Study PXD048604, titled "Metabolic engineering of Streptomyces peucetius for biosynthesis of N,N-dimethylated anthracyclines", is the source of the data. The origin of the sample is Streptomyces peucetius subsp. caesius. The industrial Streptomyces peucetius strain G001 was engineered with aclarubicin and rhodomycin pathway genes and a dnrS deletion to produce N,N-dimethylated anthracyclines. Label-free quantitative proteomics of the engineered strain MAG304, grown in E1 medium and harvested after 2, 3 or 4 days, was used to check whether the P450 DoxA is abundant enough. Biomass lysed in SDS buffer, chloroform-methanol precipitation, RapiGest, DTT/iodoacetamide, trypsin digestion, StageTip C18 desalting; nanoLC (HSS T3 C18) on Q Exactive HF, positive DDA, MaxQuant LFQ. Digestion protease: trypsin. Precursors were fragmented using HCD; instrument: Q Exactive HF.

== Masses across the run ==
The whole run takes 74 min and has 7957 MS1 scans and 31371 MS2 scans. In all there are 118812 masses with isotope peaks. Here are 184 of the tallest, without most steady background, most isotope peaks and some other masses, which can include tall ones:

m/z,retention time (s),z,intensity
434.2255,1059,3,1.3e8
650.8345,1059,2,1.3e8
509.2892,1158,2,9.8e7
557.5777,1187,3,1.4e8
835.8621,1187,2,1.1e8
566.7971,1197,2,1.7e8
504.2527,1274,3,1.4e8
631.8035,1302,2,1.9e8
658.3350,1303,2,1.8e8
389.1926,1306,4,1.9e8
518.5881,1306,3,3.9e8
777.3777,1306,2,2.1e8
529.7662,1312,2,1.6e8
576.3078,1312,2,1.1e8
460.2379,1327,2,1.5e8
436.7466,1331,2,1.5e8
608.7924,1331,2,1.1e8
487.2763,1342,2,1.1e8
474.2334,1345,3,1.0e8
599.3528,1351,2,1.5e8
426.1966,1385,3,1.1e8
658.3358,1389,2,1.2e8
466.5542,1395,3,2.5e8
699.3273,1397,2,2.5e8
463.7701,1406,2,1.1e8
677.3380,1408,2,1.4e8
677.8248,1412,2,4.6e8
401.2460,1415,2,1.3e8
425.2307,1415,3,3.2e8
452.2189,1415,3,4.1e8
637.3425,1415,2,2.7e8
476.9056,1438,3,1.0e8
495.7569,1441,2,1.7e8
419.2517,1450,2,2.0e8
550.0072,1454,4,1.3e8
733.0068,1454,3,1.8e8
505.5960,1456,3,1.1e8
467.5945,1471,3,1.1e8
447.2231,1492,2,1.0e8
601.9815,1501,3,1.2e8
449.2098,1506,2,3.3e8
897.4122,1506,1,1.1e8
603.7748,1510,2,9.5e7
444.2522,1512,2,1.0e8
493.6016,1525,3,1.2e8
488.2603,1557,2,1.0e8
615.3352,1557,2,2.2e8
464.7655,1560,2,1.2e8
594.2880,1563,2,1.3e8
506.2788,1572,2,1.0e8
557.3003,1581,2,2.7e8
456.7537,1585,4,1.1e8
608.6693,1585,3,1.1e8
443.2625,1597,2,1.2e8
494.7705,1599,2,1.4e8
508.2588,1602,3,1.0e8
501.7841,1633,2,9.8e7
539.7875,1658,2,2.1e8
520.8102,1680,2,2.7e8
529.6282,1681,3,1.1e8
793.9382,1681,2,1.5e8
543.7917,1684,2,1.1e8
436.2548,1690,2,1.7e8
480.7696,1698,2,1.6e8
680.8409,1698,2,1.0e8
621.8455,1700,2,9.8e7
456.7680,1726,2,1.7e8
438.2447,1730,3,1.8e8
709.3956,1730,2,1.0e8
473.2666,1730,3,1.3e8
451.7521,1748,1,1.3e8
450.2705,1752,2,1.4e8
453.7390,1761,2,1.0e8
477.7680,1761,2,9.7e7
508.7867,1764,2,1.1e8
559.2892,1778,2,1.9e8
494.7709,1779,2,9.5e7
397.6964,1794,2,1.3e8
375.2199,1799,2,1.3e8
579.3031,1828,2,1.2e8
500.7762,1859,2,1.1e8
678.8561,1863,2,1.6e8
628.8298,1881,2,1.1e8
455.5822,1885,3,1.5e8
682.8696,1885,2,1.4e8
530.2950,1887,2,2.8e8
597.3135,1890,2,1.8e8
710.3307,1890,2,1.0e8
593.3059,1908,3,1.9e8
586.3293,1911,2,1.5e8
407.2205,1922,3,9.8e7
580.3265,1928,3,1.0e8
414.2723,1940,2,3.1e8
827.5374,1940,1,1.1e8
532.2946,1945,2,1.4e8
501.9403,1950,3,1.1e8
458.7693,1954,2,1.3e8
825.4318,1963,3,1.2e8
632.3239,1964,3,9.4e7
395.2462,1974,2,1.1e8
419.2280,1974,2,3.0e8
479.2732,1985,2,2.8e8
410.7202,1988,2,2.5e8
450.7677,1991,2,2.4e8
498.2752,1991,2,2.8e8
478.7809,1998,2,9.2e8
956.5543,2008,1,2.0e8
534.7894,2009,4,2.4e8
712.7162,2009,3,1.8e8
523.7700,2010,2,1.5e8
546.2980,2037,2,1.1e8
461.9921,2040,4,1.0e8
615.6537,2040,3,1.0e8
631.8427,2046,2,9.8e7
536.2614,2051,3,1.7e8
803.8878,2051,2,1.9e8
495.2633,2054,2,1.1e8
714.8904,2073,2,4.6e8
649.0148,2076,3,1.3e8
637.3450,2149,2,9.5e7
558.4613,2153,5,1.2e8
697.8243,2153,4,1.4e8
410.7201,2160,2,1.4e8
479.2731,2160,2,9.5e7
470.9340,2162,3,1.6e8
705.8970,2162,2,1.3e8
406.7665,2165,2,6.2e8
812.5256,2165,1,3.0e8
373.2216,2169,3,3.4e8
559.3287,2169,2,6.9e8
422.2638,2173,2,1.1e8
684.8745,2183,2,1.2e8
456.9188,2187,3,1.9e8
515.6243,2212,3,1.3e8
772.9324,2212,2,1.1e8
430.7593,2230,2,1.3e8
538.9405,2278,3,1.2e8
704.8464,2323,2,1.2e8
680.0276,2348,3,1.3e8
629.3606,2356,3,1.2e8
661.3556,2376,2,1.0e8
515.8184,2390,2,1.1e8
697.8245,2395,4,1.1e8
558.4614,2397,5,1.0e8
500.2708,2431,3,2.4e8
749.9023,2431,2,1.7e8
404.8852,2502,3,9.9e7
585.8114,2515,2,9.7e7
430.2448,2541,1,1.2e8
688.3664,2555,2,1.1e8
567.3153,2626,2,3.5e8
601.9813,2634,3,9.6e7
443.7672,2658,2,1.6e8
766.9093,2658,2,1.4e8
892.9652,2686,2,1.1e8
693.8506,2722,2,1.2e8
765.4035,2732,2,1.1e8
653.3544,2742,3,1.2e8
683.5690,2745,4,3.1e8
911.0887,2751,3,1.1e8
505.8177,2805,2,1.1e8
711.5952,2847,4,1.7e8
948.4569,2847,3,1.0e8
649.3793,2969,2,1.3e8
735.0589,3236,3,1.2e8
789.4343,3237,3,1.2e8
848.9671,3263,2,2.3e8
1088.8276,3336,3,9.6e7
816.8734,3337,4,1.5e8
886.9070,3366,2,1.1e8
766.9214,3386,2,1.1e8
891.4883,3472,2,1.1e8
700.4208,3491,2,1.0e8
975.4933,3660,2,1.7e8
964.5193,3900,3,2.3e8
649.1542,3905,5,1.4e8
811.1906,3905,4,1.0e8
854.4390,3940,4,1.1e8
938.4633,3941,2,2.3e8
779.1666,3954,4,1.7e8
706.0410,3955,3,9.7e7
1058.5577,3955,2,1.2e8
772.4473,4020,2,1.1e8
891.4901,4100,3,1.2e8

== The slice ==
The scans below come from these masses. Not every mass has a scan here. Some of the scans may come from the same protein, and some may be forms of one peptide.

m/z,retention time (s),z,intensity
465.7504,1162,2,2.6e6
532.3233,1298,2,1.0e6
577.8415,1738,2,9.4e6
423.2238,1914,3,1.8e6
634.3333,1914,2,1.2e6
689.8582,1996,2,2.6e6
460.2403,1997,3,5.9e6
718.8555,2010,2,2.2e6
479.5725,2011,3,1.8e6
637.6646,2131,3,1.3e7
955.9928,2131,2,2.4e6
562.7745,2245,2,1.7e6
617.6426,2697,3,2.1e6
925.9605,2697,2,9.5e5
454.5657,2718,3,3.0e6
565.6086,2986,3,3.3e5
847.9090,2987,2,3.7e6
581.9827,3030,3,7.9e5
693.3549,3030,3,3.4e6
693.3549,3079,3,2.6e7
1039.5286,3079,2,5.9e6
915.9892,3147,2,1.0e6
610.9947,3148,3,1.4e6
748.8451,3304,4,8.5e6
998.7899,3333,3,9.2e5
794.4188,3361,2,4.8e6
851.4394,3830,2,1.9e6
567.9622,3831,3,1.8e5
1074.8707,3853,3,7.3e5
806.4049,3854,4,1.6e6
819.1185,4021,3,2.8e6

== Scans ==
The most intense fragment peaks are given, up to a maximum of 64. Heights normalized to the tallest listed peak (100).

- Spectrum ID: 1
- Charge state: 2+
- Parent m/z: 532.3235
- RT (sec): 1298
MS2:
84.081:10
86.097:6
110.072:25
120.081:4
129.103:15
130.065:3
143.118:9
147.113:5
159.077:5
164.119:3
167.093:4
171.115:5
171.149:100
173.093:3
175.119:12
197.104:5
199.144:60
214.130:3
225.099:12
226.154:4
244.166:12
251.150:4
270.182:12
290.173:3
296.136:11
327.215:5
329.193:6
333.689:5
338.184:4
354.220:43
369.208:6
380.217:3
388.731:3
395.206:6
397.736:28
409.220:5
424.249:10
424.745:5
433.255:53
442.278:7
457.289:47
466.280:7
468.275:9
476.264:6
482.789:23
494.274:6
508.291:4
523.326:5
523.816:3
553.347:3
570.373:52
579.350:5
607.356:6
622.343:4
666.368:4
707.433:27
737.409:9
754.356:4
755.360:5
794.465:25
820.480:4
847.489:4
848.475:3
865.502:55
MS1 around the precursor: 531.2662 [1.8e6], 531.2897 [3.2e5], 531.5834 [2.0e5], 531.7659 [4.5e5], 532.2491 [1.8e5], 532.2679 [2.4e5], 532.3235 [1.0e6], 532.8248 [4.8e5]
Shortlist: no peptide assigned

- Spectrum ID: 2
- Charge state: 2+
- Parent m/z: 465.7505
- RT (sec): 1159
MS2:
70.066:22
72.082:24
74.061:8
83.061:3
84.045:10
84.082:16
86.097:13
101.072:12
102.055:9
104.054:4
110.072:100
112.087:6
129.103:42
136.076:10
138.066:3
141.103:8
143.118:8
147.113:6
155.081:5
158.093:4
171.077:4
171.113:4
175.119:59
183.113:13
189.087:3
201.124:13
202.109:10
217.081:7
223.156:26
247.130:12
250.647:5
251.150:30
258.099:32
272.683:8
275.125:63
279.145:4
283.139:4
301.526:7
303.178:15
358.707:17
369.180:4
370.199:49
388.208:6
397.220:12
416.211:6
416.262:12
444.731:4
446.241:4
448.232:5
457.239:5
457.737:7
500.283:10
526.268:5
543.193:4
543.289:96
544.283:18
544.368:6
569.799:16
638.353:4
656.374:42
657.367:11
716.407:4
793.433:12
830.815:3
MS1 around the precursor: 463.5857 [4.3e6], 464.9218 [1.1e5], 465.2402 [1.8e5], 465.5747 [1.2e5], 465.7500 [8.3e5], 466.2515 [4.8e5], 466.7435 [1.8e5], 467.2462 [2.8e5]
Shortlist:
- HHLPGVDR, 85%
- HHLPDGVR, 10%
The fragments do not clearly separate these candidates.
Protein: 3-methyl-2-oxobutanoate dehydrogenase (2-methylpropanoyl-transferring) (OGH68_18885, A0ABY6I8L4)
Peak assignments (top candidate): 70.07 is imm P, 72.08 is imm V, 86.10 is imm L/I, 110.07 is imm H, 112.09 is imm R-NH3, 155.08 is int PG, 158.09 is y(1)-NH3, 175.12 is y(1), 223.16 is int HL-CO, 247.13 is a(2), 251.15 is int HL, 275.13 is b(2), 369.18 is int PGVD, 370.20 is b(3)-H2O, 388.21 is b(3), 397.22 is y(7)++, 446.24 is y(4), 457.24 is parent-NH3++, 526.27 is y(5)-NH3, 543.29 is y(5), 656.37 is y(6), 793.43 is y(7)

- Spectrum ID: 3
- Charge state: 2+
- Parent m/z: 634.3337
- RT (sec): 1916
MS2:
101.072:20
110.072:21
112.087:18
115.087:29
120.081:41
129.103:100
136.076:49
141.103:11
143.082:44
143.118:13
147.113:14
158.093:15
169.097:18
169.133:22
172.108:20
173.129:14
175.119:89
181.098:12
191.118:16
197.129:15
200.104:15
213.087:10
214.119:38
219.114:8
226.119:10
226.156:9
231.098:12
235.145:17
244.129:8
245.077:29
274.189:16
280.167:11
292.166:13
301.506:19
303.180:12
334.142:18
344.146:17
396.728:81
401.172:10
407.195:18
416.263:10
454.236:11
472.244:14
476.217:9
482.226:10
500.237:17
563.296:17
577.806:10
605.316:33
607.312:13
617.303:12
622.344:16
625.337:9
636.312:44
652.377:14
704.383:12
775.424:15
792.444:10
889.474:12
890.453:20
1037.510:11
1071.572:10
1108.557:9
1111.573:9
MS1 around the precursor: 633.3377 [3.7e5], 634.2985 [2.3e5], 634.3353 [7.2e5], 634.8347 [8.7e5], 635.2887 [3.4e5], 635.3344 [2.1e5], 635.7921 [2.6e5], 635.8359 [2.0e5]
Shortlist:
- AAAFDAVGAYRR, 99%
Peak assignments: 112.09 is imm R-NH3, 115.09 is a(2), 120.08 is imm F, 136.08 is imm Y, 143.08 is b(2), 158.09 is y(1)-NH3, 175.12 is y(1), 191.12 is int AF-CO, 214.12 is b(3), 219.11 is int AF, 334.14 is int AFD, 396.73 is y(7)++, 454.24 is y(8)++, 476.22 is b(5), 563.30 is y(10)++, 605.32 is y(5)-NH3, 622.34 is y(5), 704.38 is y(6)-NH3, 775.42 is y(7)-NH3, 792.44 is y(7), 889.47 is y(8)-H2O, 890.45 is y(8)-NH3, 1037.51 is y(9)-NH3, 1108.56 is y(10)-NH3

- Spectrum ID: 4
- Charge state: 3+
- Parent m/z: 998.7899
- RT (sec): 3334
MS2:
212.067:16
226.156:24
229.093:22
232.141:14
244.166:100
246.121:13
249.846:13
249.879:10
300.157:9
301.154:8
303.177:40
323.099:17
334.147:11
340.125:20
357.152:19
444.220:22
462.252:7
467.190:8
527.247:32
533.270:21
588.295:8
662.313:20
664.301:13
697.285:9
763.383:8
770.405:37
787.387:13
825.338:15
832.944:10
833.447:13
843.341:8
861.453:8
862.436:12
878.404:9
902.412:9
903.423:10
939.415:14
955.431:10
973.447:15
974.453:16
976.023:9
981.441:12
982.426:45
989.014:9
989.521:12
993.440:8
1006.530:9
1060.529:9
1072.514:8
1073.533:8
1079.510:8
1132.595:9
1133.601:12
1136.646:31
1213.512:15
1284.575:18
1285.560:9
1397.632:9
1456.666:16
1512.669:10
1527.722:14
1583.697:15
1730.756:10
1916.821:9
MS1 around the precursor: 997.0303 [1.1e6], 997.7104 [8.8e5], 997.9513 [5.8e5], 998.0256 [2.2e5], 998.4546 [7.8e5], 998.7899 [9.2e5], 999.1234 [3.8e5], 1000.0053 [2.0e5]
Shortlist:
- NNQQNSFWFADIAGYDDVHPEKGDPK selected as M+2, 50%
- NNQQN[+0.9840]SFWFADIAGYDDVHPEKGDPK selected as M+1, 35%
- NNQQ[+0.9840]NSFWFADIAGYDDVHPEKGDPK selected as M+1, 5%
Deamidation and a 13C precursor both add about 1 Da.
Peak assignments (top candidate): 212.07 is b(2)-NH3, 226.16 is y(2)-H2O, 229.09 is b(2), 244.17 is y(2), 300.16 is int ADI, 340.13 is b(3)-NH3, 357.15 is b(3), 467.19 is int DDVH, 527.25 is int PEKGD, 770.41 is y(7), 878.40 is y(16)++, 1006.53 is y(9), 1456.67 is y(13), 1527.72 is y(14)

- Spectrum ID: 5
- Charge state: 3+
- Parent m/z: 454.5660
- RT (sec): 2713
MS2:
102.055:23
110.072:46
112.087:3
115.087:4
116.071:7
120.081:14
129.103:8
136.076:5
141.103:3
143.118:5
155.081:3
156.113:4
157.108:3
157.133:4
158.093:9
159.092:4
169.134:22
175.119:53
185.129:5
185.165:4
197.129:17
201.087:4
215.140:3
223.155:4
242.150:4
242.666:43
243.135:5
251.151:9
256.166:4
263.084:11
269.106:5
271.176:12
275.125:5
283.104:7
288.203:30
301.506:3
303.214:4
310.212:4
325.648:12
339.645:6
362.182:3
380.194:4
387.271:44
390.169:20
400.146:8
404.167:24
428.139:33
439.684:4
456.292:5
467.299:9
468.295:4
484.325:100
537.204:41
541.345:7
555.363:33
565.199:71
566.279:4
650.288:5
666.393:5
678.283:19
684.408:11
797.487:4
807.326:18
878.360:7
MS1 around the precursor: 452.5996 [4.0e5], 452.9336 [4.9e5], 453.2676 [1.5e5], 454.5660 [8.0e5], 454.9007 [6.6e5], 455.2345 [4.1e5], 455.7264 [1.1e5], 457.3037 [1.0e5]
Shortlist:
- C[+39.9949]FHHLEAPVLR, 70%
Protein: 3-methyl-2-oxobutanoate dehydrogenase (2-methylpropanoyl-transferring) (OGH68_18885, A0ABY6I8L4), if the peptide is right
Peak assignments: 102.06 is imm E, 110.07 is imm H, 112.09 is imm R-NH3, 120.08 is imm F, 157.11 is y(1)-H2O, 158.09 is y(1)-NH3, 169.13 is int PV-CO, 175.12 is y(1), 197.13 is int PV, 201.09 is int EA, 215.14 is int LE-CO, 223.16 is int HL-CO, 242.67 is y(4)++, 243.14 is int LE, 251.15 is int HL, 263.08 is a(2), 271.18 is y(2)-NH3, 275.13 is int HH, 283.10 is b(4)++, 288.20 is y(2), 310.21 is int PVL, 339.65 is b(5)++, 362.18 is int HLE-H2O, 380.19 is int HLE, 387.27 is y(3), 400.15 is a(3), 404.17 is b(6)++, 428.14 is b(3), 439.68 is b(7)++, 467.30 is y(4)-NH3, 484.33 is y(4), 537.20 is a(4), 555.36 is y(5), 565.20 is b(4), 650.29 is a(5), 666.39 is y(6)-H2O, 678.28 is b(5), 684.41 is y(6), 797.49 is y(7), 807.33 is b(6), 878.36 is b(7)

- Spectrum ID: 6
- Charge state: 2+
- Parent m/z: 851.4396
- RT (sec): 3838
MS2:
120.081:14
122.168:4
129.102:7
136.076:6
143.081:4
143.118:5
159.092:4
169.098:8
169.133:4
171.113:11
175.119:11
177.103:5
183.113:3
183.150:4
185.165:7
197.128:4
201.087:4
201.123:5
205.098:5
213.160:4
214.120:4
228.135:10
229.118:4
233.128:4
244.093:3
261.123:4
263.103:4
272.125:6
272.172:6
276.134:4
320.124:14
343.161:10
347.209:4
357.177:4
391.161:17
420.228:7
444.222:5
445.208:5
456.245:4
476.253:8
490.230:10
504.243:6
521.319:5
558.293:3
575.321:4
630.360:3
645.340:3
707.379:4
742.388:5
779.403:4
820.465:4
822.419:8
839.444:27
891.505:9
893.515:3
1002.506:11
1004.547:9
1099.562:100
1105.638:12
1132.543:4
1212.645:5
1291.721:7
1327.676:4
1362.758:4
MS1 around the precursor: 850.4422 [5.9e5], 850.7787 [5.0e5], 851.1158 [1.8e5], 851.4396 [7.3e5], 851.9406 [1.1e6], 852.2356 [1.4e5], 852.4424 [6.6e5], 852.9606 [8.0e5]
Shortlist:
- VAGFDIPYPPPMLER, 99%
Protein: 3-methyl-2-oxobutanoate dehydrogenase (2-methylpropanoyl-transferring) (OGH68_18885, A0ABY6I8L4)
Peak assignments: 120.08 is imm F, 136.08 is imm Y, 143.12 is a(2), 171.11 is b(2), 175.12 is y(1), 177.10 is int GF-CO, 201.12 is int DI-CO, 205.10 is int GF, 228.14 is b(3), 229.12 is int DI, 233.13 is int PY-CO, 261.12 is int PY, 263.10 is int FD, 276.13 is int AGF, 320.12 is int GFD, 391.16 is int AGFD, 420.23 is y(7)++, 490.23 is b(5), 645.34 is y(5), 742.39 is y(6), 822.42 is y(7)-NH3, 839.44 is y(7), 1002.51 is y(8), 1099.56 is y(9), 1212.65 is y(10), 1327.68 is y(11)

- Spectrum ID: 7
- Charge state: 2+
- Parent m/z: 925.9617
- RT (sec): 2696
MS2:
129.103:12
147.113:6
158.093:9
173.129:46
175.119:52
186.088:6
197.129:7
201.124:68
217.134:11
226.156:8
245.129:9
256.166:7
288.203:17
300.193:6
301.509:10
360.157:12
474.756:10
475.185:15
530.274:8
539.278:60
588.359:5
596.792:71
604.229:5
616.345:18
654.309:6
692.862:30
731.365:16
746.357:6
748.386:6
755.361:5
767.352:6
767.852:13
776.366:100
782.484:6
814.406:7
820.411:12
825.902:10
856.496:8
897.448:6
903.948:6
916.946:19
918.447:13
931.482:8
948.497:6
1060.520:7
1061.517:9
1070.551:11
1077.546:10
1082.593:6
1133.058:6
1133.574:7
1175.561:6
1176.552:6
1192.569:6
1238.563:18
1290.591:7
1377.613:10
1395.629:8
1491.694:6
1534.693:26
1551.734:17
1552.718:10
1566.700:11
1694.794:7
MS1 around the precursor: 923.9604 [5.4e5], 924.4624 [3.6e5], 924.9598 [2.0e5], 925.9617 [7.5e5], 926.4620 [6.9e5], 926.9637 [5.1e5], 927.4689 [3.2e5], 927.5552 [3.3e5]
Shortlist:
- SLVPFDDETVC[+57.0215]ASVRR, 99%
Protein: 3-methyl-2-oxobutanoate dehydrogenase (2-methylpropanoyl-transferring) (OGH68_18885, A0ABY6I8L4)
Peak assignments: 158.09 is y(1)-NH3, 173.13 is a(2), 175.12 is y(1), 197.13 is int VP, 201.12 is b(2), 217.13 is int PF-CO, 245.13 is int PF, 300.19 is b(3), 360.16 is int PFD, 474.76 is y(8)++, 475.19 is int PFDD, 530.27 is y(9)-H2O++, 539.28 is y(9)++, 588.36 is y(5), 596.79 is y(10)++, 604.23 is int PFDDE, 654.31 is y(11)++, 731.37 is y(6)-NH3, 748.39 is y(6), 767.35 is y(13)-H2O++, 767.85 is y(13)-NH3++, 776.37 is y(13)++, 825.90 is y(14)++, 916.95 is parent-H2O++, 931.48 is y(8)-NH3, 948.50 is y(8), 1060.52 is y(9)-NH3, 1061.52 is y(9)-NH3 M+1, 1077.55 is y(9), 1175.56 is y(10)-NH3, 1192.57 is y(10), 1290.59 is y(11)-NH3, 1534.69 is y(13)-NH3, 1551.73 is y(13)

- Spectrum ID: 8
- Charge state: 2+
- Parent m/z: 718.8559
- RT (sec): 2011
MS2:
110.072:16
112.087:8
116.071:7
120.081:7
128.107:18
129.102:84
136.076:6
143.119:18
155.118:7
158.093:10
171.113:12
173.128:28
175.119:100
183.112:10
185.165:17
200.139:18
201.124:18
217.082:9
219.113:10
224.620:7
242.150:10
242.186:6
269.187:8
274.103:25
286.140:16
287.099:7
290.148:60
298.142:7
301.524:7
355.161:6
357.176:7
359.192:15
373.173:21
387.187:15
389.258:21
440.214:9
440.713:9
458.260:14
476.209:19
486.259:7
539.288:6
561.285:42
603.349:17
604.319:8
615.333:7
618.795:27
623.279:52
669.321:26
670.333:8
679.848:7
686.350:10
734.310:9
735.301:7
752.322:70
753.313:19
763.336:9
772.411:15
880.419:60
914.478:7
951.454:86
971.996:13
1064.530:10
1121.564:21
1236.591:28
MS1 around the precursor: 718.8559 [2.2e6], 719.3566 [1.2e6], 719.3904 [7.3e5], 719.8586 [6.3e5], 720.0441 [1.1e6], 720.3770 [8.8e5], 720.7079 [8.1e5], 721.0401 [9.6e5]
Shortlist:
- VTDGLAKEFGEDR, 99%
Protein: 3-methyl-2-oxobutanoate dehydrogenase (2-methylpropanoyl-transferring) (OGH68_18885, A0ABY6I8L4)
Peak assignments: 112.09 is imm R-NH3, 120.08 is imm F, 143.12 is int GL-CO, 158.09 is y(1)-NH3, 171.11 is int GL, 173.13 is a(2), 175.12 is y(1), 183.11 is b(2)-H2O, 200.14 is int AK, 201.12 is b(2), 217.08 is int TD, 242.15 is int GLA, 274.10 is int TDG, 286.14 is int DGL, 290.15 is y(2), 298.14 is b(3)-H2O, 355.16 is b(4)-H2O, 357.18 is int DGLA, 373.17 is b(4), 387.19 is int TDGL, 440.71 is y(7)++, 458.26 is a(5), 476.21 is y(4), 486.26 is b(5), 539.29 is b(6)-H2O, 561.29 is y(10)++, 618.80 is y(11)++, 623.28 is y(5), 669.32 is y(12)++, 734.31 is y(6)-H2O, 735.30 is y(6)-NH3, 752.32 is y(6), 880.42 is y(7), 951.45 is y(8), 1064.53 is y(9), 1121.56 is y(10), 1236.59 is y(11)

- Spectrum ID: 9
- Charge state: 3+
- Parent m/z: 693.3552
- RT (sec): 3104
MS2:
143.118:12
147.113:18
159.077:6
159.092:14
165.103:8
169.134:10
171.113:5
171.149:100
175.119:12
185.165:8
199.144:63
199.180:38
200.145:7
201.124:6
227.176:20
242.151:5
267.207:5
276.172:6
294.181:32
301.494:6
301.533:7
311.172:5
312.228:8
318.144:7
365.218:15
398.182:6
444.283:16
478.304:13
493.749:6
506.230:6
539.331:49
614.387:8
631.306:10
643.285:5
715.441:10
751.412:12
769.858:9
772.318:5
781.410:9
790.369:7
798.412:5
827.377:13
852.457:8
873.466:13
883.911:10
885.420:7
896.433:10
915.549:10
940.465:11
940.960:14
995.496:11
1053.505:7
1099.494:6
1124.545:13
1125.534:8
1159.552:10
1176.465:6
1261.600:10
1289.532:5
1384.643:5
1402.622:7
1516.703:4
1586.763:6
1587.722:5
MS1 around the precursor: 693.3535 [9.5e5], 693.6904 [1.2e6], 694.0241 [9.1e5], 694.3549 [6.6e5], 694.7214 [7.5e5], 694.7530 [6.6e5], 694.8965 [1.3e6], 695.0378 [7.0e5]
Shortlist:
- VVLLDGGYHEVDSSELAFK, 99%
Peak assignments: 147.11 is y(1), 171.15 is a(2), 199.14 is b(2), 199.18 is int LL-CO, 227.18 is int LL, 276.17 is y(2)-H2O, 294.18 is y(2), 312.23 is b(3), 365.22 is y(3), 478.30 is y(4), 631.31 is y(11)++, 769.86 is y(14)++, 781.41 is y(7), 827.38 is y(15)++, 883.91 is y(16)++, 896.43 is y(8), 940.47 is y(17)++, 940.96 is y(17)++ M+1, 995.50 is y(9), 1124.55 is y(10), 1261.60 is y(11)

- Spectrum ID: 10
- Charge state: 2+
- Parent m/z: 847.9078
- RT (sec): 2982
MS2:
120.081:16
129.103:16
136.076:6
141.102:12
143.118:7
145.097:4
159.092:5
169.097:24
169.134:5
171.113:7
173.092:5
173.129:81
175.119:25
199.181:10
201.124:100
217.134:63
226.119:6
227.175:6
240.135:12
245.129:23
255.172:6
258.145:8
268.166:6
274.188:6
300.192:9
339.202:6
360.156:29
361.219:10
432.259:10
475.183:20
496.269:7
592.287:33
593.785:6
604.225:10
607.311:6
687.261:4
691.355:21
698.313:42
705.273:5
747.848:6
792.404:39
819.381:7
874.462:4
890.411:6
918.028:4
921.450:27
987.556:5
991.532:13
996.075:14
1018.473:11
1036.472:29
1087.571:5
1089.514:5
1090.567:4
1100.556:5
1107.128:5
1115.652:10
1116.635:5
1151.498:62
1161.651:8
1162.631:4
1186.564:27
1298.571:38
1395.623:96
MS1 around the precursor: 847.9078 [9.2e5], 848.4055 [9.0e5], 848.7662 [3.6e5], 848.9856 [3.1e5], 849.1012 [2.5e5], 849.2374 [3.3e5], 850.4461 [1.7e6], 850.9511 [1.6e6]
Against scan 7, this peptide measures about 156.11 Da lighter. Shared peaks include scan 7's b(2), b(3) and y(1). Shifted by that mass: that scan's y(5) to 432.26 (y(4) here), y(6) to 592.29 (y(5) here), y(8) to 792.40 (y(7) here), y(9) to 921.45 (y(8) here), y(10) to 1036.47 (y(9) here).
Shortlist:
- SLVPFDDETVC[+57.0215]ASVR, 99%
Protein: 3-methyl-2-oxobutanoate dehydrogenase (2-methylpropanoyl-transferring) (OGH68_18885, A0ABY6I8L4)
Peak assignments: 120.08 is imm F, 173.13 is a(2), 175.12 is y(1), 201.12 is b(2), 217.13 is int PF-CO, 240.14 is int ASV-H2O, 245.13 is int PF, 258.15 is int ASV, 274.19 is y(2), 300.19 is b(3), 360.16 is int PFD, 361.22 is y(3), 432.26 is y(4), 475.18 is int PFDD, 592.29 is y(5), 604.23 is int PFDDE, 691.36 is y(6), 698.31 is y(12)++, 705.27 is int PFDDET, 747.85 is y(13)++, 792.40 is y(7), 921.45 is y(8), 1036.47 is y(9), 1151.50 is y(10), 1298.57 is y(11), 1395.62 is y(12)

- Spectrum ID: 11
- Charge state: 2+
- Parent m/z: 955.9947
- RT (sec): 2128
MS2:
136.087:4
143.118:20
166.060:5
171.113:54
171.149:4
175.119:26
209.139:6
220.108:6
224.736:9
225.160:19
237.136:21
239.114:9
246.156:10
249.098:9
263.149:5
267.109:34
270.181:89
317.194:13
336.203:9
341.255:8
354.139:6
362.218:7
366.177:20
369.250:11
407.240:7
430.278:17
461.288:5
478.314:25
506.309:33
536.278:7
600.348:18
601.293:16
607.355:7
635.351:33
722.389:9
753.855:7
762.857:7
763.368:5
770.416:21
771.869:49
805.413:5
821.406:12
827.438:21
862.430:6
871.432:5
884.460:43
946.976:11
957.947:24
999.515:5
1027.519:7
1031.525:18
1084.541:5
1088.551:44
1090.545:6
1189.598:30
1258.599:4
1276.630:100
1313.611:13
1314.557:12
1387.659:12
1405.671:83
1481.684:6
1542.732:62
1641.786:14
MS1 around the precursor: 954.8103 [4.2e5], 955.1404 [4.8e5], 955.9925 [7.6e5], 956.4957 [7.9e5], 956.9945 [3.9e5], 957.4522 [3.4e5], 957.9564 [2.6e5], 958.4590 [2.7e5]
Shortlist:
- AVVVHESTGFGGPGGEIAAR, 99%
Protein: 3-methyl-2-oxobutanoate dehydrogenase (2-methylpropanoyl-transferring) (OGH68_18885, A0ABY6I8L4)
Peak assignments: 143.12 is a(2), 171.11 is b(2), 175.12 is y(1), 209.14 is int VH-CO, 237.14 is int VH, 239.11 is int HE-CO, 246.16 is y(2), 249.10 is int HE-H2O, 267.11 is int HE, 270.18 is b(3), 317.19 is y(3), 336.20 is int VVH, 341.26 is a(4), 354.14 is int HES, 366.18 is int VHE, 369.25 is b(4), 430.28 is y(4), 478.31 is a(5), 506.31 is b(5), 607.36 is a(6), 635.35 is b(6), 722.39 is b(7), 762.86 is y(16)-H2O++, 770.42 is y(8), 771.87 is y(16)++, 805.41 is b(8)-H2O, 821.41 is y(17)++, 827.44 is y(9), 884.46 is y(10), 1027.52 is b(10), 1031.53 is y(11), 1084.54 is b(11), 1088.55 is y(12), 1189.60 is y(13), 1276.63 is y(14), 1387.66 is y(15)-H2O, 1405.67 is y(15), 1542.73 is y(16), 1641.79 is y(17)

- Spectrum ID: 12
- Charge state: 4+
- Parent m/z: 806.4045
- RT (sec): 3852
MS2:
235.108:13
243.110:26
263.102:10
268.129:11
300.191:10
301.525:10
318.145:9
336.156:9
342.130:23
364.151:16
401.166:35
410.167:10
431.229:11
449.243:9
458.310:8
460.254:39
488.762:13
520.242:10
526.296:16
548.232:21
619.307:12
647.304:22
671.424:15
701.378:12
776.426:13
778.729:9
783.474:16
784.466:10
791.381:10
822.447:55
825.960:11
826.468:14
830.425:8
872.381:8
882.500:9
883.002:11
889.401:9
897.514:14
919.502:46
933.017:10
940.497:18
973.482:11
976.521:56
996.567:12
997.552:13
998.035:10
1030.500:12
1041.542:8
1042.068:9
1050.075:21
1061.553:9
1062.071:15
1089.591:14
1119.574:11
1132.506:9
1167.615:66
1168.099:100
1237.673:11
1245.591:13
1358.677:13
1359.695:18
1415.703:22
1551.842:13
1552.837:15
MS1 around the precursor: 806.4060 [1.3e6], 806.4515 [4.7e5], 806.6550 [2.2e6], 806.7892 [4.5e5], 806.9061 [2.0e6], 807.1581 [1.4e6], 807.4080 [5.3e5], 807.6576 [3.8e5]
Shortlist:
- AGNPSTDFVPDEIVDRFC[+57.0215]LLGPPQAHIEK, 90%
Peak assignments: 243.11 is b(3), 342.13 is int PDE, 364.15 is int TDF, 401.17 is int PSTD, 410.17 is b(5)-NH3, 460.25 is y(8)++, 488.76 is y(9)++, 526.30 is y(4), 548.23 is int PSTDF, 647.30 is int PSTDFV, 778.73 is y(20)+++, 822.45 is y(7), 872.38 is b(9)-NH3, 889.40 is b(9), 919.50 is y(8), 940.50 is y(16)++, 976.52 is y(9), 1061.55 is y(18)++, 1089.59 is y(10), 1167.62 is y(20)++

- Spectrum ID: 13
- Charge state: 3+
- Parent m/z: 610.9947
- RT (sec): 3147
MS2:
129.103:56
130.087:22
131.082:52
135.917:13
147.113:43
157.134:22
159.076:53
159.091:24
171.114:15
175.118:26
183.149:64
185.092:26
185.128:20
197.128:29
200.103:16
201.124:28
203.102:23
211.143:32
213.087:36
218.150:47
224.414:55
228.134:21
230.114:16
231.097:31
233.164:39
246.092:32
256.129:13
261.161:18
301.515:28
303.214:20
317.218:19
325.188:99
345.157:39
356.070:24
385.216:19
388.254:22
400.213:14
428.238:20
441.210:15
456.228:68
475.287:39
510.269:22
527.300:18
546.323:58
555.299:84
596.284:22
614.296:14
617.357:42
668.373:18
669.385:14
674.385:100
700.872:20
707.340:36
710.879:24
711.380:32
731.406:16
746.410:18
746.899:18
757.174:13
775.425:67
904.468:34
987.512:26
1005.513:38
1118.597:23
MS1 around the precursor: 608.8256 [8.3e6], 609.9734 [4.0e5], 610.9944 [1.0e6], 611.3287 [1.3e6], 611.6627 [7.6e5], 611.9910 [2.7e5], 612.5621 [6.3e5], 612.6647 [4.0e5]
Shortlist:
- SAPLNMVITETGAASAVAK, 99%
Protein: Glyceraldehyde-3-phosphate dehydrogenase (OGH68_33080, A0ABY6IJC7)
Peak assignments: 129.10 is y(1)-H2O, 130.09 is y(1)-NH3, 131.08 is a(2), 147.11 is y(1), 159.08 is b(2), 200.10 is int GAA, 201.12 is y(2)-NH3, 218.15 is y(2), 228.13 is a(3), 230.11 is int TGA, 256.13 is b(3), 317.22 is y(3), 325.19 is int PLN, 345.16 is int NMV, 388.25 is y(4), 456.23 is int PLNM, 475.29 is y(5), 546.32 is y(6), 555.30 is int PLNMV, 596.28 is b(6)-H2O, 614.30 is b(6), 617.36 is y(7), 674.39 is y(8), 775.43 is y(9), 904.47 is y(10), 987.51 is y(11)-H2O, 1005.51 is y(11), 1118.60 is y(12)

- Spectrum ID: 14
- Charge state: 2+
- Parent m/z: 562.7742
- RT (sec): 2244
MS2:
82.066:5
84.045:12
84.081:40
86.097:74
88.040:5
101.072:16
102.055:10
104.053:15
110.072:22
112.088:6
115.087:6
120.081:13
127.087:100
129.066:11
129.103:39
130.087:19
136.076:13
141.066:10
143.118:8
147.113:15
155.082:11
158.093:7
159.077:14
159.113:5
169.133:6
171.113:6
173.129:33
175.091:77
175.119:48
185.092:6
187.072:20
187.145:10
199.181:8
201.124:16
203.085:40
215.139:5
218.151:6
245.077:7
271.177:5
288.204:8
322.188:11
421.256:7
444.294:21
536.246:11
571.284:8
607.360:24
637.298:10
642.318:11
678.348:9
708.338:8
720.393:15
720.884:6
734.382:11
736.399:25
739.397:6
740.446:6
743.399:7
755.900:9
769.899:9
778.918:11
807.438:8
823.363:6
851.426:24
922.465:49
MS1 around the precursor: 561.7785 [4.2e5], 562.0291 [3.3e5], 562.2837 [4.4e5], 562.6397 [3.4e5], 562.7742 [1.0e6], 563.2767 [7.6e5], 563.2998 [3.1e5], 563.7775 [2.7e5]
Shortlist:
- AMADEYGVLR, 99%
Protein: Glyceraldehyde-3-phosphate dehydrogenase (OGH68_33080, A0ABY6IJC7)
Peak assignments: 84.05 is imm E-H2O, 86.10 is imm L/I, 88.04 is imm D, 102.06 is imm E, 104.05 is imm M, 112.09 is imm R-NH3, 136.08 is imm Y, 158.09 is y(1)-NH3, 175.09 is a(2), 175.12 is y(1), 203.09 is b(2), 271.18 is y(2)-NH3, 288.20 is y(2), 444.29 is y(4), 607.36 is y(5), 736.40 is y(6), 851.43 is y(7), 922.47 is y(8)
Probably co-isolated: LAHVLADAADATTMER, charge 3, m/z 562.28; its peaks: 322.19 is b(3), 421.26 is b(4), 536.25 is y(4), 637.30 is y(5), 708.34 is y(6), 823.36 is y(7)

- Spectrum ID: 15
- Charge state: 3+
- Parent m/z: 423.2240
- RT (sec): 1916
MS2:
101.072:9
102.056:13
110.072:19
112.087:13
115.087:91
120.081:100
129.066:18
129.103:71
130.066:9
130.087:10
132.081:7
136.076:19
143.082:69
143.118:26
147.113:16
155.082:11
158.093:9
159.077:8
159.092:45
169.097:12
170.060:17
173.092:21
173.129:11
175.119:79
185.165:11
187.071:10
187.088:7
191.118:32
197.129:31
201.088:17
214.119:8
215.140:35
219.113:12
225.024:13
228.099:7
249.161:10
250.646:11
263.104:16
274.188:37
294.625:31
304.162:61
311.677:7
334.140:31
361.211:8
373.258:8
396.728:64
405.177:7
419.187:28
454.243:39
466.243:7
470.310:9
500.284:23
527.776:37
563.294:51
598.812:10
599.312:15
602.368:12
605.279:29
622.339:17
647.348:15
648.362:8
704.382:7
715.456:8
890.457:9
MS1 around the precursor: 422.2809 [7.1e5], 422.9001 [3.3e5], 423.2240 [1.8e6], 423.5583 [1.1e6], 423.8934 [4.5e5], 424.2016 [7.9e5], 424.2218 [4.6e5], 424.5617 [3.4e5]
The same neutral mass as scan 3, in a different charge state and at about the same time. The peaks in common include that scan's b(2), b(3), y(1), y(5), y(7)++, y(8)++ and y(10)++.
Shortlist:
- AAAFDAVGAYRR, 99%
Peak assignments: 101.07 is int GA-CO, 112.09 is imm R-NH3, 115.09 is a(2), 120.08 is imm F, 129.07 is int GA, 136.08 is imm Y, 143.08 is b(2), 158.09 is y(1)-NH3, 159.08 is int DA-CO, 175.12 is y(1), 187.07 is int DA, 191.12 is int AF-CO, 214.12 is b(3), 219.11 is int AF, 263.10 is int FD, 311.68 is y(5)++, 334.14 is int AFD, 361.21 is y(6)++, 396.73 is y(7)++, 405.18 is int AAFD, 454.24 is y(8)++, 527.78 is y(9)++, 563.29 is y(10)++, 598.81 is y(11)++, 622.34 is y(5), 704.38 is y(6)-NH3, 890.46 is y(8)-NH3

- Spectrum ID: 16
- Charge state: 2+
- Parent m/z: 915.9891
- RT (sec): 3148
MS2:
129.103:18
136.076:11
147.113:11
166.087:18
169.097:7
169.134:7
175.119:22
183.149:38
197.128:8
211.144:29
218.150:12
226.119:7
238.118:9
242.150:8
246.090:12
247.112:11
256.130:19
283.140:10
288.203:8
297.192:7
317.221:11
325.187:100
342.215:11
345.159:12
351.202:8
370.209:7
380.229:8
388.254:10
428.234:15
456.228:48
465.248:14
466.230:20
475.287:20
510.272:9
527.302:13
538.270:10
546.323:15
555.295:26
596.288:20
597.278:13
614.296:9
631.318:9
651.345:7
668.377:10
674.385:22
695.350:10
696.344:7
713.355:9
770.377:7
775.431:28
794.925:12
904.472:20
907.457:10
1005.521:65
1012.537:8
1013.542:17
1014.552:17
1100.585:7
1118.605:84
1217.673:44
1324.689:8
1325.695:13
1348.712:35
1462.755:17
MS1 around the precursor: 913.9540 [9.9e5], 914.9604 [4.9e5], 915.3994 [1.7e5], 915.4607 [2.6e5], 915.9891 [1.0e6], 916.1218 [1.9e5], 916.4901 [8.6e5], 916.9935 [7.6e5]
Same neutral mass as scan 13, at another charge and at about the same time. Recurring here: that scan's y(4), y(5), y(6), y(8), y(9), y(10), y(11) and y(12).
Shortlist:
- SAPLNMVITETGAASAVAK, 99%
Protein: Glyceraldehyde-3-phosphate dehydrogenase (OGH68_33080, A0ABY6IJC7)
Peak assignments: 129.10 is y(1)-H2O, 147.11 is y(1), 169.10 is int AP, 183.15 is int PL-CO, 211.14 is int PL, 218.15 is y(2), 238.12 is b(3)-H2O, 242.15 is int AVA, 246.09 is int NM, 256.13 is b(3), 317.22 is y(3), 325.19 is int PLN, 345.16 is int NMV, 351.20 is b(4)-H2O, 388.25 is y(4), 456.23 is int PLNM, 465.25 is b(5)-H2O, 466.23 is b(5)-NH3, 475.29 is y(5), 546.32 is y(6), 555.30 is int PLNMV, 596.29 is b(6)-H2O, 614.30 is b(6), 668.38 is int PLNMVI, 674.39 is y(8), 695.35 is b(7)-H2O, 696.34 is b(7)-NH3, 775.43 is y(9), 904.47 is y(10), 1005.52 is y(11), 1100.59 is y(12)-H2O, 1118.61 is y(12), 1217.67 is y(13), 1348.71 is y(14), 1462.76 is y(15)

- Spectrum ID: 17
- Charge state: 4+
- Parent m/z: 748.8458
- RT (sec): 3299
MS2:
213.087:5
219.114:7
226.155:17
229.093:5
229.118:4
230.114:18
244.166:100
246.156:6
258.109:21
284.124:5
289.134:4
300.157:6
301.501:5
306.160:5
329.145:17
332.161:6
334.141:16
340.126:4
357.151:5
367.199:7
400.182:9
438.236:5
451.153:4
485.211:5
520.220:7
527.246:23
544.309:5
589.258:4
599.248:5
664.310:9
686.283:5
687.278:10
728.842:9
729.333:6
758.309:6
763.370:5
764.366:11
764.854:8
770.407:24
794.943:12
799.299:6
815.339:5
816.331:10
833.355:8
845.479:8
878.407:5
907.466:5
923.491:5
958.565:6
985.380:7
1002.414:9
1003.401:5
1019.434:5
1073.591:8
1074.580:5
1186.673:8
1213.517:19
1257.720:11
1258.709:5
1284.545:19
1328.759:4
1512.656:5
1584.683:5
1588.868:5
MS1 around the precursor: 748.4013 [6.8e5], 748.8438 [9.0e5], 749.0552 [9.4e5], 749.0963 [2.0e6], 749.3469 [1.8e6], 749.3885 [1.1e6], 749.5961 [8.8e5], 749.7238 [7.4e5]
Shortlist:
- NNQQNSFWFADIAGYDDVHPEKGDPK, 99%
Peak assignments: 226.16 is y(2)-H2O, 229.09 is b(2), 244.17 is y(2), 300.16 is int ADI, 334.14 is int FAD, 340.13 is b(3)-NH3, 357.15 is b(3), 485.21 is b(4), 520.22 is int WFAD, 527.25 is int PEKGD, 544.31 is y(5), 599.25 is b(5), 686.28 is b(6), 728.84 is y(13)++, 764.37 is y(14)++, 770.41 is y(7), 815.34 is b(7)-H2O, 816.33 is b(7)-NH3, 833.36 is b(7), 878.41 is y(16)++, 907.47 is y(8), 1002.41 is b(8)-NH3, 1019.43 is b(8)

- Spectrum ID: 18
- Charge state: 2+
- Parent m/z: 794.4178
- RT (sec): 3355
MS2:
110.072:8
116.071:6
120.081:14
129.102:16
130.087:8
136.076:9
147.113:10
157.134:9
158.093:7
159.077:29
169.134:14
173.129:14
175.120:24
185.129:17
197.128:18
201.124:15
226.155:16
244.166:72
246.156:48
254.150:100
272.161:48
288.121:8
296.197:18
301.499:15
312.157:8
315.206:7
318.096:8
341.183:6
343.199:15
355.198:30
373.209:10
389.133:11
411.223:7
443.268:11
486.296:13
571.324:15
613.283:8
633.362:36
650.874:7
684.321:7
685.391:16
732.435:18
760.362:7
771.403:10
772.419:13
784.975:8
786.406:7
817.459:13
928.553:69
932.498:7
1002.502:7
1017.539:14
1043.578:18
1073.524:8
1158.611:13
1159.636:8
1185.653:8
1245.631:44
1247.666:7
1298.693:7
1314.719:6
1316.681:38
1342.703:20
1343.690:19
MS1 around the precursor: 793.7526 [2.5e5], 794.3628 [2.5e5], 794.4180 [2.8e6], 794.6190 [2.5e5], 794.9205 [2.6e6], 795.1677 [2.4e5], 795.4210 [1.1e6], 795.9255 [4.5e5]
Shortlist:
- ASIASDDPVVFLEPK, 99%
Protein: 3-methyl-2-oxobutanoate dehydrogenase (2-methylpropanoyl-transferring) (OGH68_18885, A0ABY6I8L4)
Peak assignments: 120.08 is imm F, 129.10 is y(1)-H2O, 130.09 is y(1)-NH3, 147.11 is y(1), 157.13 is int IA-CO, 159.08 is b(2), 169.13 is int PV-CO, 173.13 is int SI-CO, 185.13 is int IA, 197.13 is int PV, 201.12 is int SI, 226.16 is y(2)-H2O, 244.17 is y(2), 254.15 is b(3)-H2O, 272.16 is b(3), 296.20 is int PVV, 312.16 is int DPV, 315.21 is a(4), 318.10 is int SDD, 343.20 is b(4), 355.20 is y(3)-H2O, 373.21 is y(3), 389.13 is int ASDD, 411.22 is int DPVV, 443.27 is int PVVF, 486.30 is y(4), 633.36 is y(5), 685.39 is int PVVFLE, 732.44 is y(6), 928.55 is y(8), 1043.58 is y(9), 1158.61 is y(10), 1245.63 is y(11), 1316.68 is y(12)

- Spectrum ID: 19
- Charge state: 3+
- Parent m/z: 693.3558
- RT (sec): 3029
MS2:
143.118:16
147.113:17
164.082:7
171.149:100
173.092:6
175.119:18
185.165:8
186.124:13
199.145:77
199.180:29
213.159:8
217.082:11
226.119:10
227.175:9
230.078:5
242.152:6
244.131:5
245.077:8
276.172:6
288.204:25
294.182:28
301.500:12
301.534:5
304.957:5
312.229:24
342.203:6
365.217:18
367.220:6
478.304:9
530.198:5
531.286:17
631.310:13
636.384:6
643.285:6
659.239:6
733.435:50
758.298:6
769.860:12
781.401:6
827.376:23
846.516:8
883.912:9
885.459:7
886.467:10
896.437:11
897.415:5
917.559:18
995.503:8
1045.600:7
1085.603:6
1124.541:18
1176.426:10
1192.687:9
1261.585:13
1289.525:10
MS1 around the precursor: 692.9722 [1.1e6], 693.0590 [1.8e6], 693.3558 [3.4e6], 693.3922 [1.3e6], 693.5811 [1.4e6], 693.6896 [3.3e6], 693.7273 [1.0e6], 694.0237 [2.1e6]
The same precursor as scan 9. Shared peaks include that scan's y(7), y(8), y(9), y(10), y(11)++, y(14)++, y(15)++ and y(16)++.
Shortlist:
- VVLLDGGYHEVDSSELAFK, 99%
Peak assignments: 147.11 is y(1), 171.15 is a(2), 185.17 is int VL-CO, 199.15 is b(2), 199.18 is int LL-CO, 213.16 is int VL, 217.08 is int SE, 227.18 is int LL, 230.08 is int DGG, 276.17 is y(2)-H2O, 294.18 is y(2), 312.23 is b(3), 342.20 is int LLD, 365.22 is y(3), 478.30 is y(4), 631.31 is y(11)++, 769.86 is y(14)++, 781.40 is y(7), 827.38 is y(15)++, 883.91 is y(16)++, 896.44 is y(8), 995.50 is y(9), 1124.54 is y(10)

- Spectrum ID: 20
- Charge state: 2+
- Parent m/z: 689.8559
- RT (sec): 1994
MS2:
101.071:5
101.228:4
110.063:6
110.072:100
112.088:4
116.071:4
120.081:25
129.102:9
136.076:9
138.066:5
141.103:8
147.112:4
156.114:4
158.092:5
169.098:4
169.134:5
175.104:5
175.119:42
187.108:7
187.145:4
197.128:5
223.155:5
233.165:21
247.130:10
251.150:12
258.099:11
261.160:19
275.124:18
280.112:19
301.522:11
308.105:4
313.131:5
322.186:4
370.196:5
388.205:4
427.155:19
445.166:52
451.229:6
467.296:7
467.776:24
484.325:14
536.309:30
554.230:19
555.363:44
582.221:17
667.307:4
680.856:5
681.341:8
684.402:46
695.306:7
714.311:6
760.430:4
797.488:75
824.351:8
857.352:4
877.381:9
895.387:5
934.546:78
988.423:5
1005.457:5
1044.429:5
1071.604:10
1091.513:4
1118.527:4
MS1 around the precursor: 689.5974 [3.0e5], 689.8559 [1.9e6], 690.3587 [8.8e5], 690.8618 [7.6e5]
Shortlist:
- C[+57.0215]FHHLEAPVLR, 99%
Protein: 3-methyl-2-oxobutanoate dehydrogenase (2-methylpropanoyl-transferring) (OGH68_18885, A0ABY6I8L4)
Peak assignments: 110.07 is imm H, 112.09 is imm R-NH3, 120.08 is imm F, 141.10 is int AP-CO, 158.09 is y(1)-NH3, 169.10 is int AP, 169.13 is int PV-CO, 175.12 is y(1), 197.13 is int PV, 223.16 is int HL-CO, 247.13 is int HH-CO, 251.15 is int HL, 275.12 is int HH, 280.11 is a(2), 308.11 is b(2), 427.16 is b(3)-H2O, 445.17 is b(3), 451.23 is int HLEA, 467.30 is y(4)-NH3, 467.78 is y(8)++, 484.33 is y(4), 536.31 is y(9)++, 554.23 is a(4), 555.36 is y(5), 582.22 is b(4), 680.86 is parent-H2O++, 681.34 is parent-NH3++, 684.40 is y(6), 695.31 is b(5), 797.49 is y(7), 824.35 is b(6), 877.38 is b(7)-H2O, 895.39 is b(7), 934.55 is y(8), 1071.60 is y(9), 1091.51 is b(9)

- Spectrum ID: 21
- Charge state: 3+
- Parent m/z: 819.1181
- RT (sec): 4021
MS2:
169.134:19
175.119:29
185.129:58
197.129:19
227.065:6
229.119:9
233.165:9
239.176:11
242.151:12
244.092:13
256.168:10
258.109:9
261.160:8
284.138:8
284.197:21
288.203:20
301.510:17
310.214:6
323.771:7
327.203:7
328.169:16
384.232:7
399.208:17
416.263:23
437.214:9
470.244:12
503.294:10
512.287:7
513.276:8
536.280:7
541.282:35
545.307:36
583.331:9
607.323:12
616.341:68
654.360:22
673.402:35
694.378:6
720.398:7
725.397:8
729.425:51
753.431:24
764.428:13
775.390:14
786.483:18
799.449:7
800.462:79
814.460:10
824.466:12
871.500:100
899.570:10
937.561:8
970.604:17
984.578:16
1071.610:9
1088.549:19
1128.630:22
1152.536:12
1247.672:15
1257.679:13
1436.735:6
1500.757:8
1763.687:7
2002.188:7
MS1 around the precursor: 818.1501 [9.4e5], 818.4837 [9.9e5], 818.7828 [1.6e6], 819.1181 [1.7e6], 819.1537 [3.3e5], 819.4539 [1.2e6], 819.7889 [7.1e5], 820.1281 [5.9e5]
Shortlist:
- LAVPVM[+15.9949]AAAIDQEGSIAAIAEQLR selected as M+2, 90%
Peak assignments: 169.13 is int VP-CO, 175.12 is y(1), 185.13 is b(2), 197.13 is int VP, 229.12 is int ID, 242.15 is int QL, 244.09 is int DQ, 256.17 is int AAI, 258.11 is int QE, 284.20 is b(3), 288.20 is y(2), 327.20 is int AAAI, 416.26 is y(3), 545.31 is y(4), 616.34 is y(5), 729.43 is y(6), 800.46 is y(7), 871.50 is y(8), 984.58 is y(9), 1071.61 is y(10), 1128.63 is y(11), 1257.68 is y(12), 1500.76 is y(14)

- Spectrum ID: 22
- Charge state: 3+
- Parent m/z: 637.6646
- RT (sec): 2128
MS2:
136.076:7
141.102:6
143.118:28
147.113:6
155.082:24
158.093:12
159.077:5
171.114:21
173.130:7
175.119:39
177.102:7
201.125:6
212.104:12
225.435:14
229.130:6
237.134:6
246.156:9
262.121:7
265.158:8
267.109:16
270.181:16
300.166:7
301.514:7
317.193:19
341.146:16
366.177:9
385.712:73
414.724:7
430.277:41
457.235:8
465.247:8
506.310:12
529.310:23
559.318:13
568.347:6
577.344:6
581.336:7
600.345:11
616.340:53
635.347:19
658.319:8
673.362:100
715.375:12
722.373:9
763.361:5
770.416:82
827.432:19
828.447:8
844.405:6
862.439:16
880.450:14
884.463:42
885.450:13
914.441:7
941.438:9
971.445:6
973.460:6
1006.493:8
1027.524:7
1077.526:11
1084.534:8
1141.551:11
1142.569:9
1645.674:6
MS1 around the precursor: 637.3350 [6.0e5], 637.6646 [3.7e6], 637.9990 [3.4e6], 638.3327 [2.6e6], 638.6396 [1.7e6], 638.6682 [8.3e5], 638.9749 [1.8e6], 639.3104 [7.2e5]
The same neutral mass as scan 11, in a different charge state and at about the same time. Recurring here: scan 11's b(11), y(1), y(2), y(3), y(4), y(8), y(9) and y(10).
Shortlist:
- AVVVHESTGFGGPGGEIAAR, 99%
Protein: 3-methyl-2-oxobutanoate dehydrogenase (2-methylpropanoyl-transferring) (OGH68_18885, A0ABY6I8L4)
Peak assignments: 143.12 is a(2), 155.08 is int GP, 158.09 is y(1)-NH3, 159.08 is int TG, 171.11 is b(2), 175.12 is y(1), 212.10 is int GGP, 229.13 is y(2)-NH3, 237.13 is int VH, 246.16 is y(2), 262.12 is int GFG, 267.11 is int HE, 270.18 is b(3), 300.17 is y(3)-NH3, 317.19 is y(3), 341.15 is int PGGE, 366.18 is int VHE, 385.71 is y(8)++, 430.28 is y(4), 465.25 is int VVHE, 506.31 is b(5), 559.32 is y(5), 616.34 is y(6), 635.35 is b(6), 673.36 is y(7), 722.37 is b(7), 763.36 is y(16)-NH3++, 770.42 is y(8), 827.43 is y(9), 862.44 is b(9)-H2O, 880.45 is b(9), 884.46 is y(10), 1027.52 is b(10), 1084.53 is b(11), 1141.55 is b(12)
Probably co-isolated: TVREDGPWEEDAPSVAR, charge 3, m/z 638.64; its peaks: 201.13 is b(2), 529.31 is y(5), 600.35 is y(6), 658.32 is b(6), 715.38 is y(7), 973.46 is y(9)

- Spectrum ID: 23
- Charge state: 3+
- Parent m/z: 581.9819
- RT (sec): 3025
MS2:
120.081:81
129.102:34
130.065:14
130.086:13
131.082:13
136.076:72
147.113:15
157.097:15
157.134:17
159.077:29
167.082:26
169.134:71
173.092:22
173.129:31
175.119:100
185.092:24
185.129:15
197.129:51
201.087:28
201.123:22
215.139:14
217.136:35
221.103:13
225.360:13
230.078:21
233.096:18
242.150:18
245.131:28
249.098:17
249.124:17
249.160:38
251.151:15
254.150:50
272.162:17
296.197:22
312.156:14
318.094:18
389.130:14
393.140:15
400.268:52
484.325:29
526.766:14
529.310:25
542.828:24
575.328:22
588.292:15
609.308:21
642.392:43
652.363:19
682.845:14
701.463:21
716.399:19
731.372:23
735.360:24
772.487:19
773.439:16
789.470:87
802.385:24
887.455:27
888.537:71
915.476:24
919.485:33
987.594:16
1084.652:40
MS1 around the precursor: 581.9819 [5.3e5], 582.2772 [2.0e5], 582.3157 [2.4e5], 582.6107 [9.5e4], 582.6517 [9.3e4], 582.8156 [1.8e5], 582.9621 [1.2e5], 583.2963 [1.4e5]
Against scan 18, the neutral mass is about 156.10 Da heavier. Recurring here: that scan's b(2) and b(3). Moved by the same mass: scan 18's y(2) to 400.27 (y(3) here), y(3) to 529.31 (y(4) here), y(4) to 642.39 (y(5) here), y(5) to 789.47 (y(6) here), y(6) to 888.54 (y(7) here).
Shortlist:
- ASIASDDPVVFLEPKR, 99%
Protein: 3-methyl-2-oxobutanoate dehydrogenase (2-methylpropanoyl-transferring) (OGH68_18885, A0ABY6I8L4)
Peak assignments: 120.08 is imm F, 131.08 is a(2), 159.08 is b(2), 175.12 is y(1), 254.15 is b(3)-H2O, 272.16 is b(3), 296.20 is int PVV, 312.16 is int DPV, 318.09 is int SDD, 389.13 is int ASDD, 400.27 is y(3), 529.31 is y(4), 542.83 is y(9)++, 642.39 is y(5), 789.47 is y(6), 888.54 is y(7), 987.59 is y(8), 1084.65 is y(9)

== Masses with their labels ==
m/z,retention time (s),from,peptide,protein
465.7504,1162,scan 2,HHLPGVDR,3-methyl-2-oxobutanoate dehydrogenase (2-methylpropanoyl-transferring) (A0ABY6I8L4)
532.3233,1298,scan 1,unassigned,-
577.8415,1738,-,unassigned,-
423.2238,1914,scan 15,AAAFDAVGAYRR,-
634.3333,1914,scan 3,AAAFDAVGAYRR,-
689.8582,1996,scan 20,C[+57.0215]FHHLEAPVLR,3-methyl-2-oxobutanoate dehydrogenase (2-methylpropanoyl-transferring) (A0ABY6I8L4)
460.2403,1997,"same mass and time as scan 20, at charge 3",C[+57.0215]FHHLEAPVLR,3-methyl-2-oxobutanoate dehydrogenase (2-methylpropanoyl-transferring) (A0ABY6I8L4)
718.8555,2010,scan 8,VTDGLAKEFGEDR,3-methyl-2-oxobutanoate dehydrogenase (2-methylpropanoyl-transferring) (A0ABY6I8L4)
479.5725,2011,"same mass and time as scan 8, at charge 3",VTDGLAKEFGEDR,3-methyl-2-oxobutanoate dehydrogenase (2-methylpropanoyl-transferring) (A0ABY6I8L4)
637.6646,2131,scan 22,AVVVHESTGFGGPGGEIAAR,3-methyl-2-oxobutanoate dehydrogenase (2-methylpropanoyl-transferring) (A0ABY6I8L4)
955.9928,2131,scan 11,AVVVHESTGFGGPGGEIAAR,3-methyl-2-oxobutanoate dehydrogenase (2-methylpropanoyl-transferring) (A0ABY6I8L4)
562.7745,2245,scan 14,AMADEYGVLR,Glyceraldehyde-3-phosphate dehydrogenase (A0ABY6IJC7)
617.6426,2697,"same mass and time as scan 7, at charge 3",SLVPFDDETVC[+57.0215]ASVRR,3-methyl-2-oxobutanoate dehydrogenase (2-methylpropanoyl-transferring) (A0ABY6I8L4)
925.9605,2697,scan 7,SLVPFDDETVC[+57.0215]ASVRR,3-methyl-2-oxobutanoate dehydrogenase (2-methylpropanoyl-transferring) (A0ABY6I8L4)
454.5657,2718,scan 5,C[+39.9949]FHHLEAPVLR (uncertain),"3-methyl-2-oxobutanoate dehydrogenase (2-methylpropanoyl-transferring) (A0ABY6I8L4), if the peptide is right"
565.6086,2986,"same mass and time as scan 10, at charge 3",SLVPFDDETVC[+57.0215]ASVR,3-methyl-2-oxobutanoate dehydrogenase (2-methylpropanoyl-transferring) (A0ABY6I8L4)
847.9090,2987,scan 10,SLVPFDDETVC[+57.0215]ASVR,3-methyl-2-oxobutanoate dehydrogenase (2-methylpropanoyl-transferring) (A0ABY6I8L4)
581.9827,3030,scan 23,ASIASDDPVVFLEPKR,3-methyl-2-oxobutanoate dehydrogenase (2-methylpropanoyl-transferring) (A0ABY6I8L4)
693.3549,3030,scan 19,VVLLDGGYHEVDSSELAFK,-
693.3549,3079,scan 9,VVLLDGGYHEVDSSELAFK,-
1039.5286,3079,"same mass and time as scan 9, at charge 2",VVLLDGGYHEVDSSELAFK,-
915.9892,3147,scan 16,SAPLNMVITETGAASAVAK,Glyceraldehyde-3-phosphate dehydrogenase (A0ABY6IJC7)
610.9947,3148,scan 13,SAPLNMVITETGAASAVAK,Glyceraldehyde-3-phosphate dehydrogenase (A0ABY6IJC7)
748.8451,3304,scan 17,NNQQNSFWFADIAGYDDVHPEKGDPK,-
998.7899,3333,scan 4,NNQQNSFWFADIAGYDDVHPEKGDPK selected as M+2 (uncertain),-
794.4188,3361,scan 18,ASIASDDPVVFLEPK,3-methyl-2-oxobutanoate dehydrogenase (2-methylpropanoyl-transferring) (A0ABY6I8L4)
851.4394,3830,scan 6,VAGFDIPYPPPMLER,3-methyl-2-oxobutanoate dehydrogenase (2-methylpropanoyl-transferring) (A0ABY6I8L4)
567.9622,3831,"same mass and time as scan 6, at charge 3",VAGFDIPYPPPMLER,3-methyl-2-oxobutanoate dehydrogenase (2-methylpropanoyl-transferring) (A0ABY6I8L4)
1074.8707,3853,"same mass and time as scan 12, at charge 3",AGNPSTDFVPDEIVDRFC[+57.0215]LLGPPQAHIEK,-
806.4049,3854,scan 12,AGNPSTDFVPDEIVDRFC[+57.0215]LLGPPQAHIEK,-
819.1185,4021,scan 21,LAVPVM[+15.9949]AAAIDQEGSIAAIAEQLR selected as M+2,-

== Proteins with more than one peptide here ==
- Scans 2, 6, 7, 8, 10, 11, 18, 20, 22 and 23: 9 peptides of 3-methyl-2-oxobutanoate dehydrogenase (2-methylpropanoyl-transferring) (OGH68_18885, A0ABY6I8L4). These scans cover residues 45-57, 165-180, 244-259, 263-282 and 287-320 of its 334 residues. Scan 5 may belong here too.
- Scans 13, 14 and 16: 2 peptides of Glyceraldehyde-3-phosphate dehydrogenase (OGH68_33080, A0ABY6IJC7). These scans cover residues 300-309 and 337-355 of its 481 residues.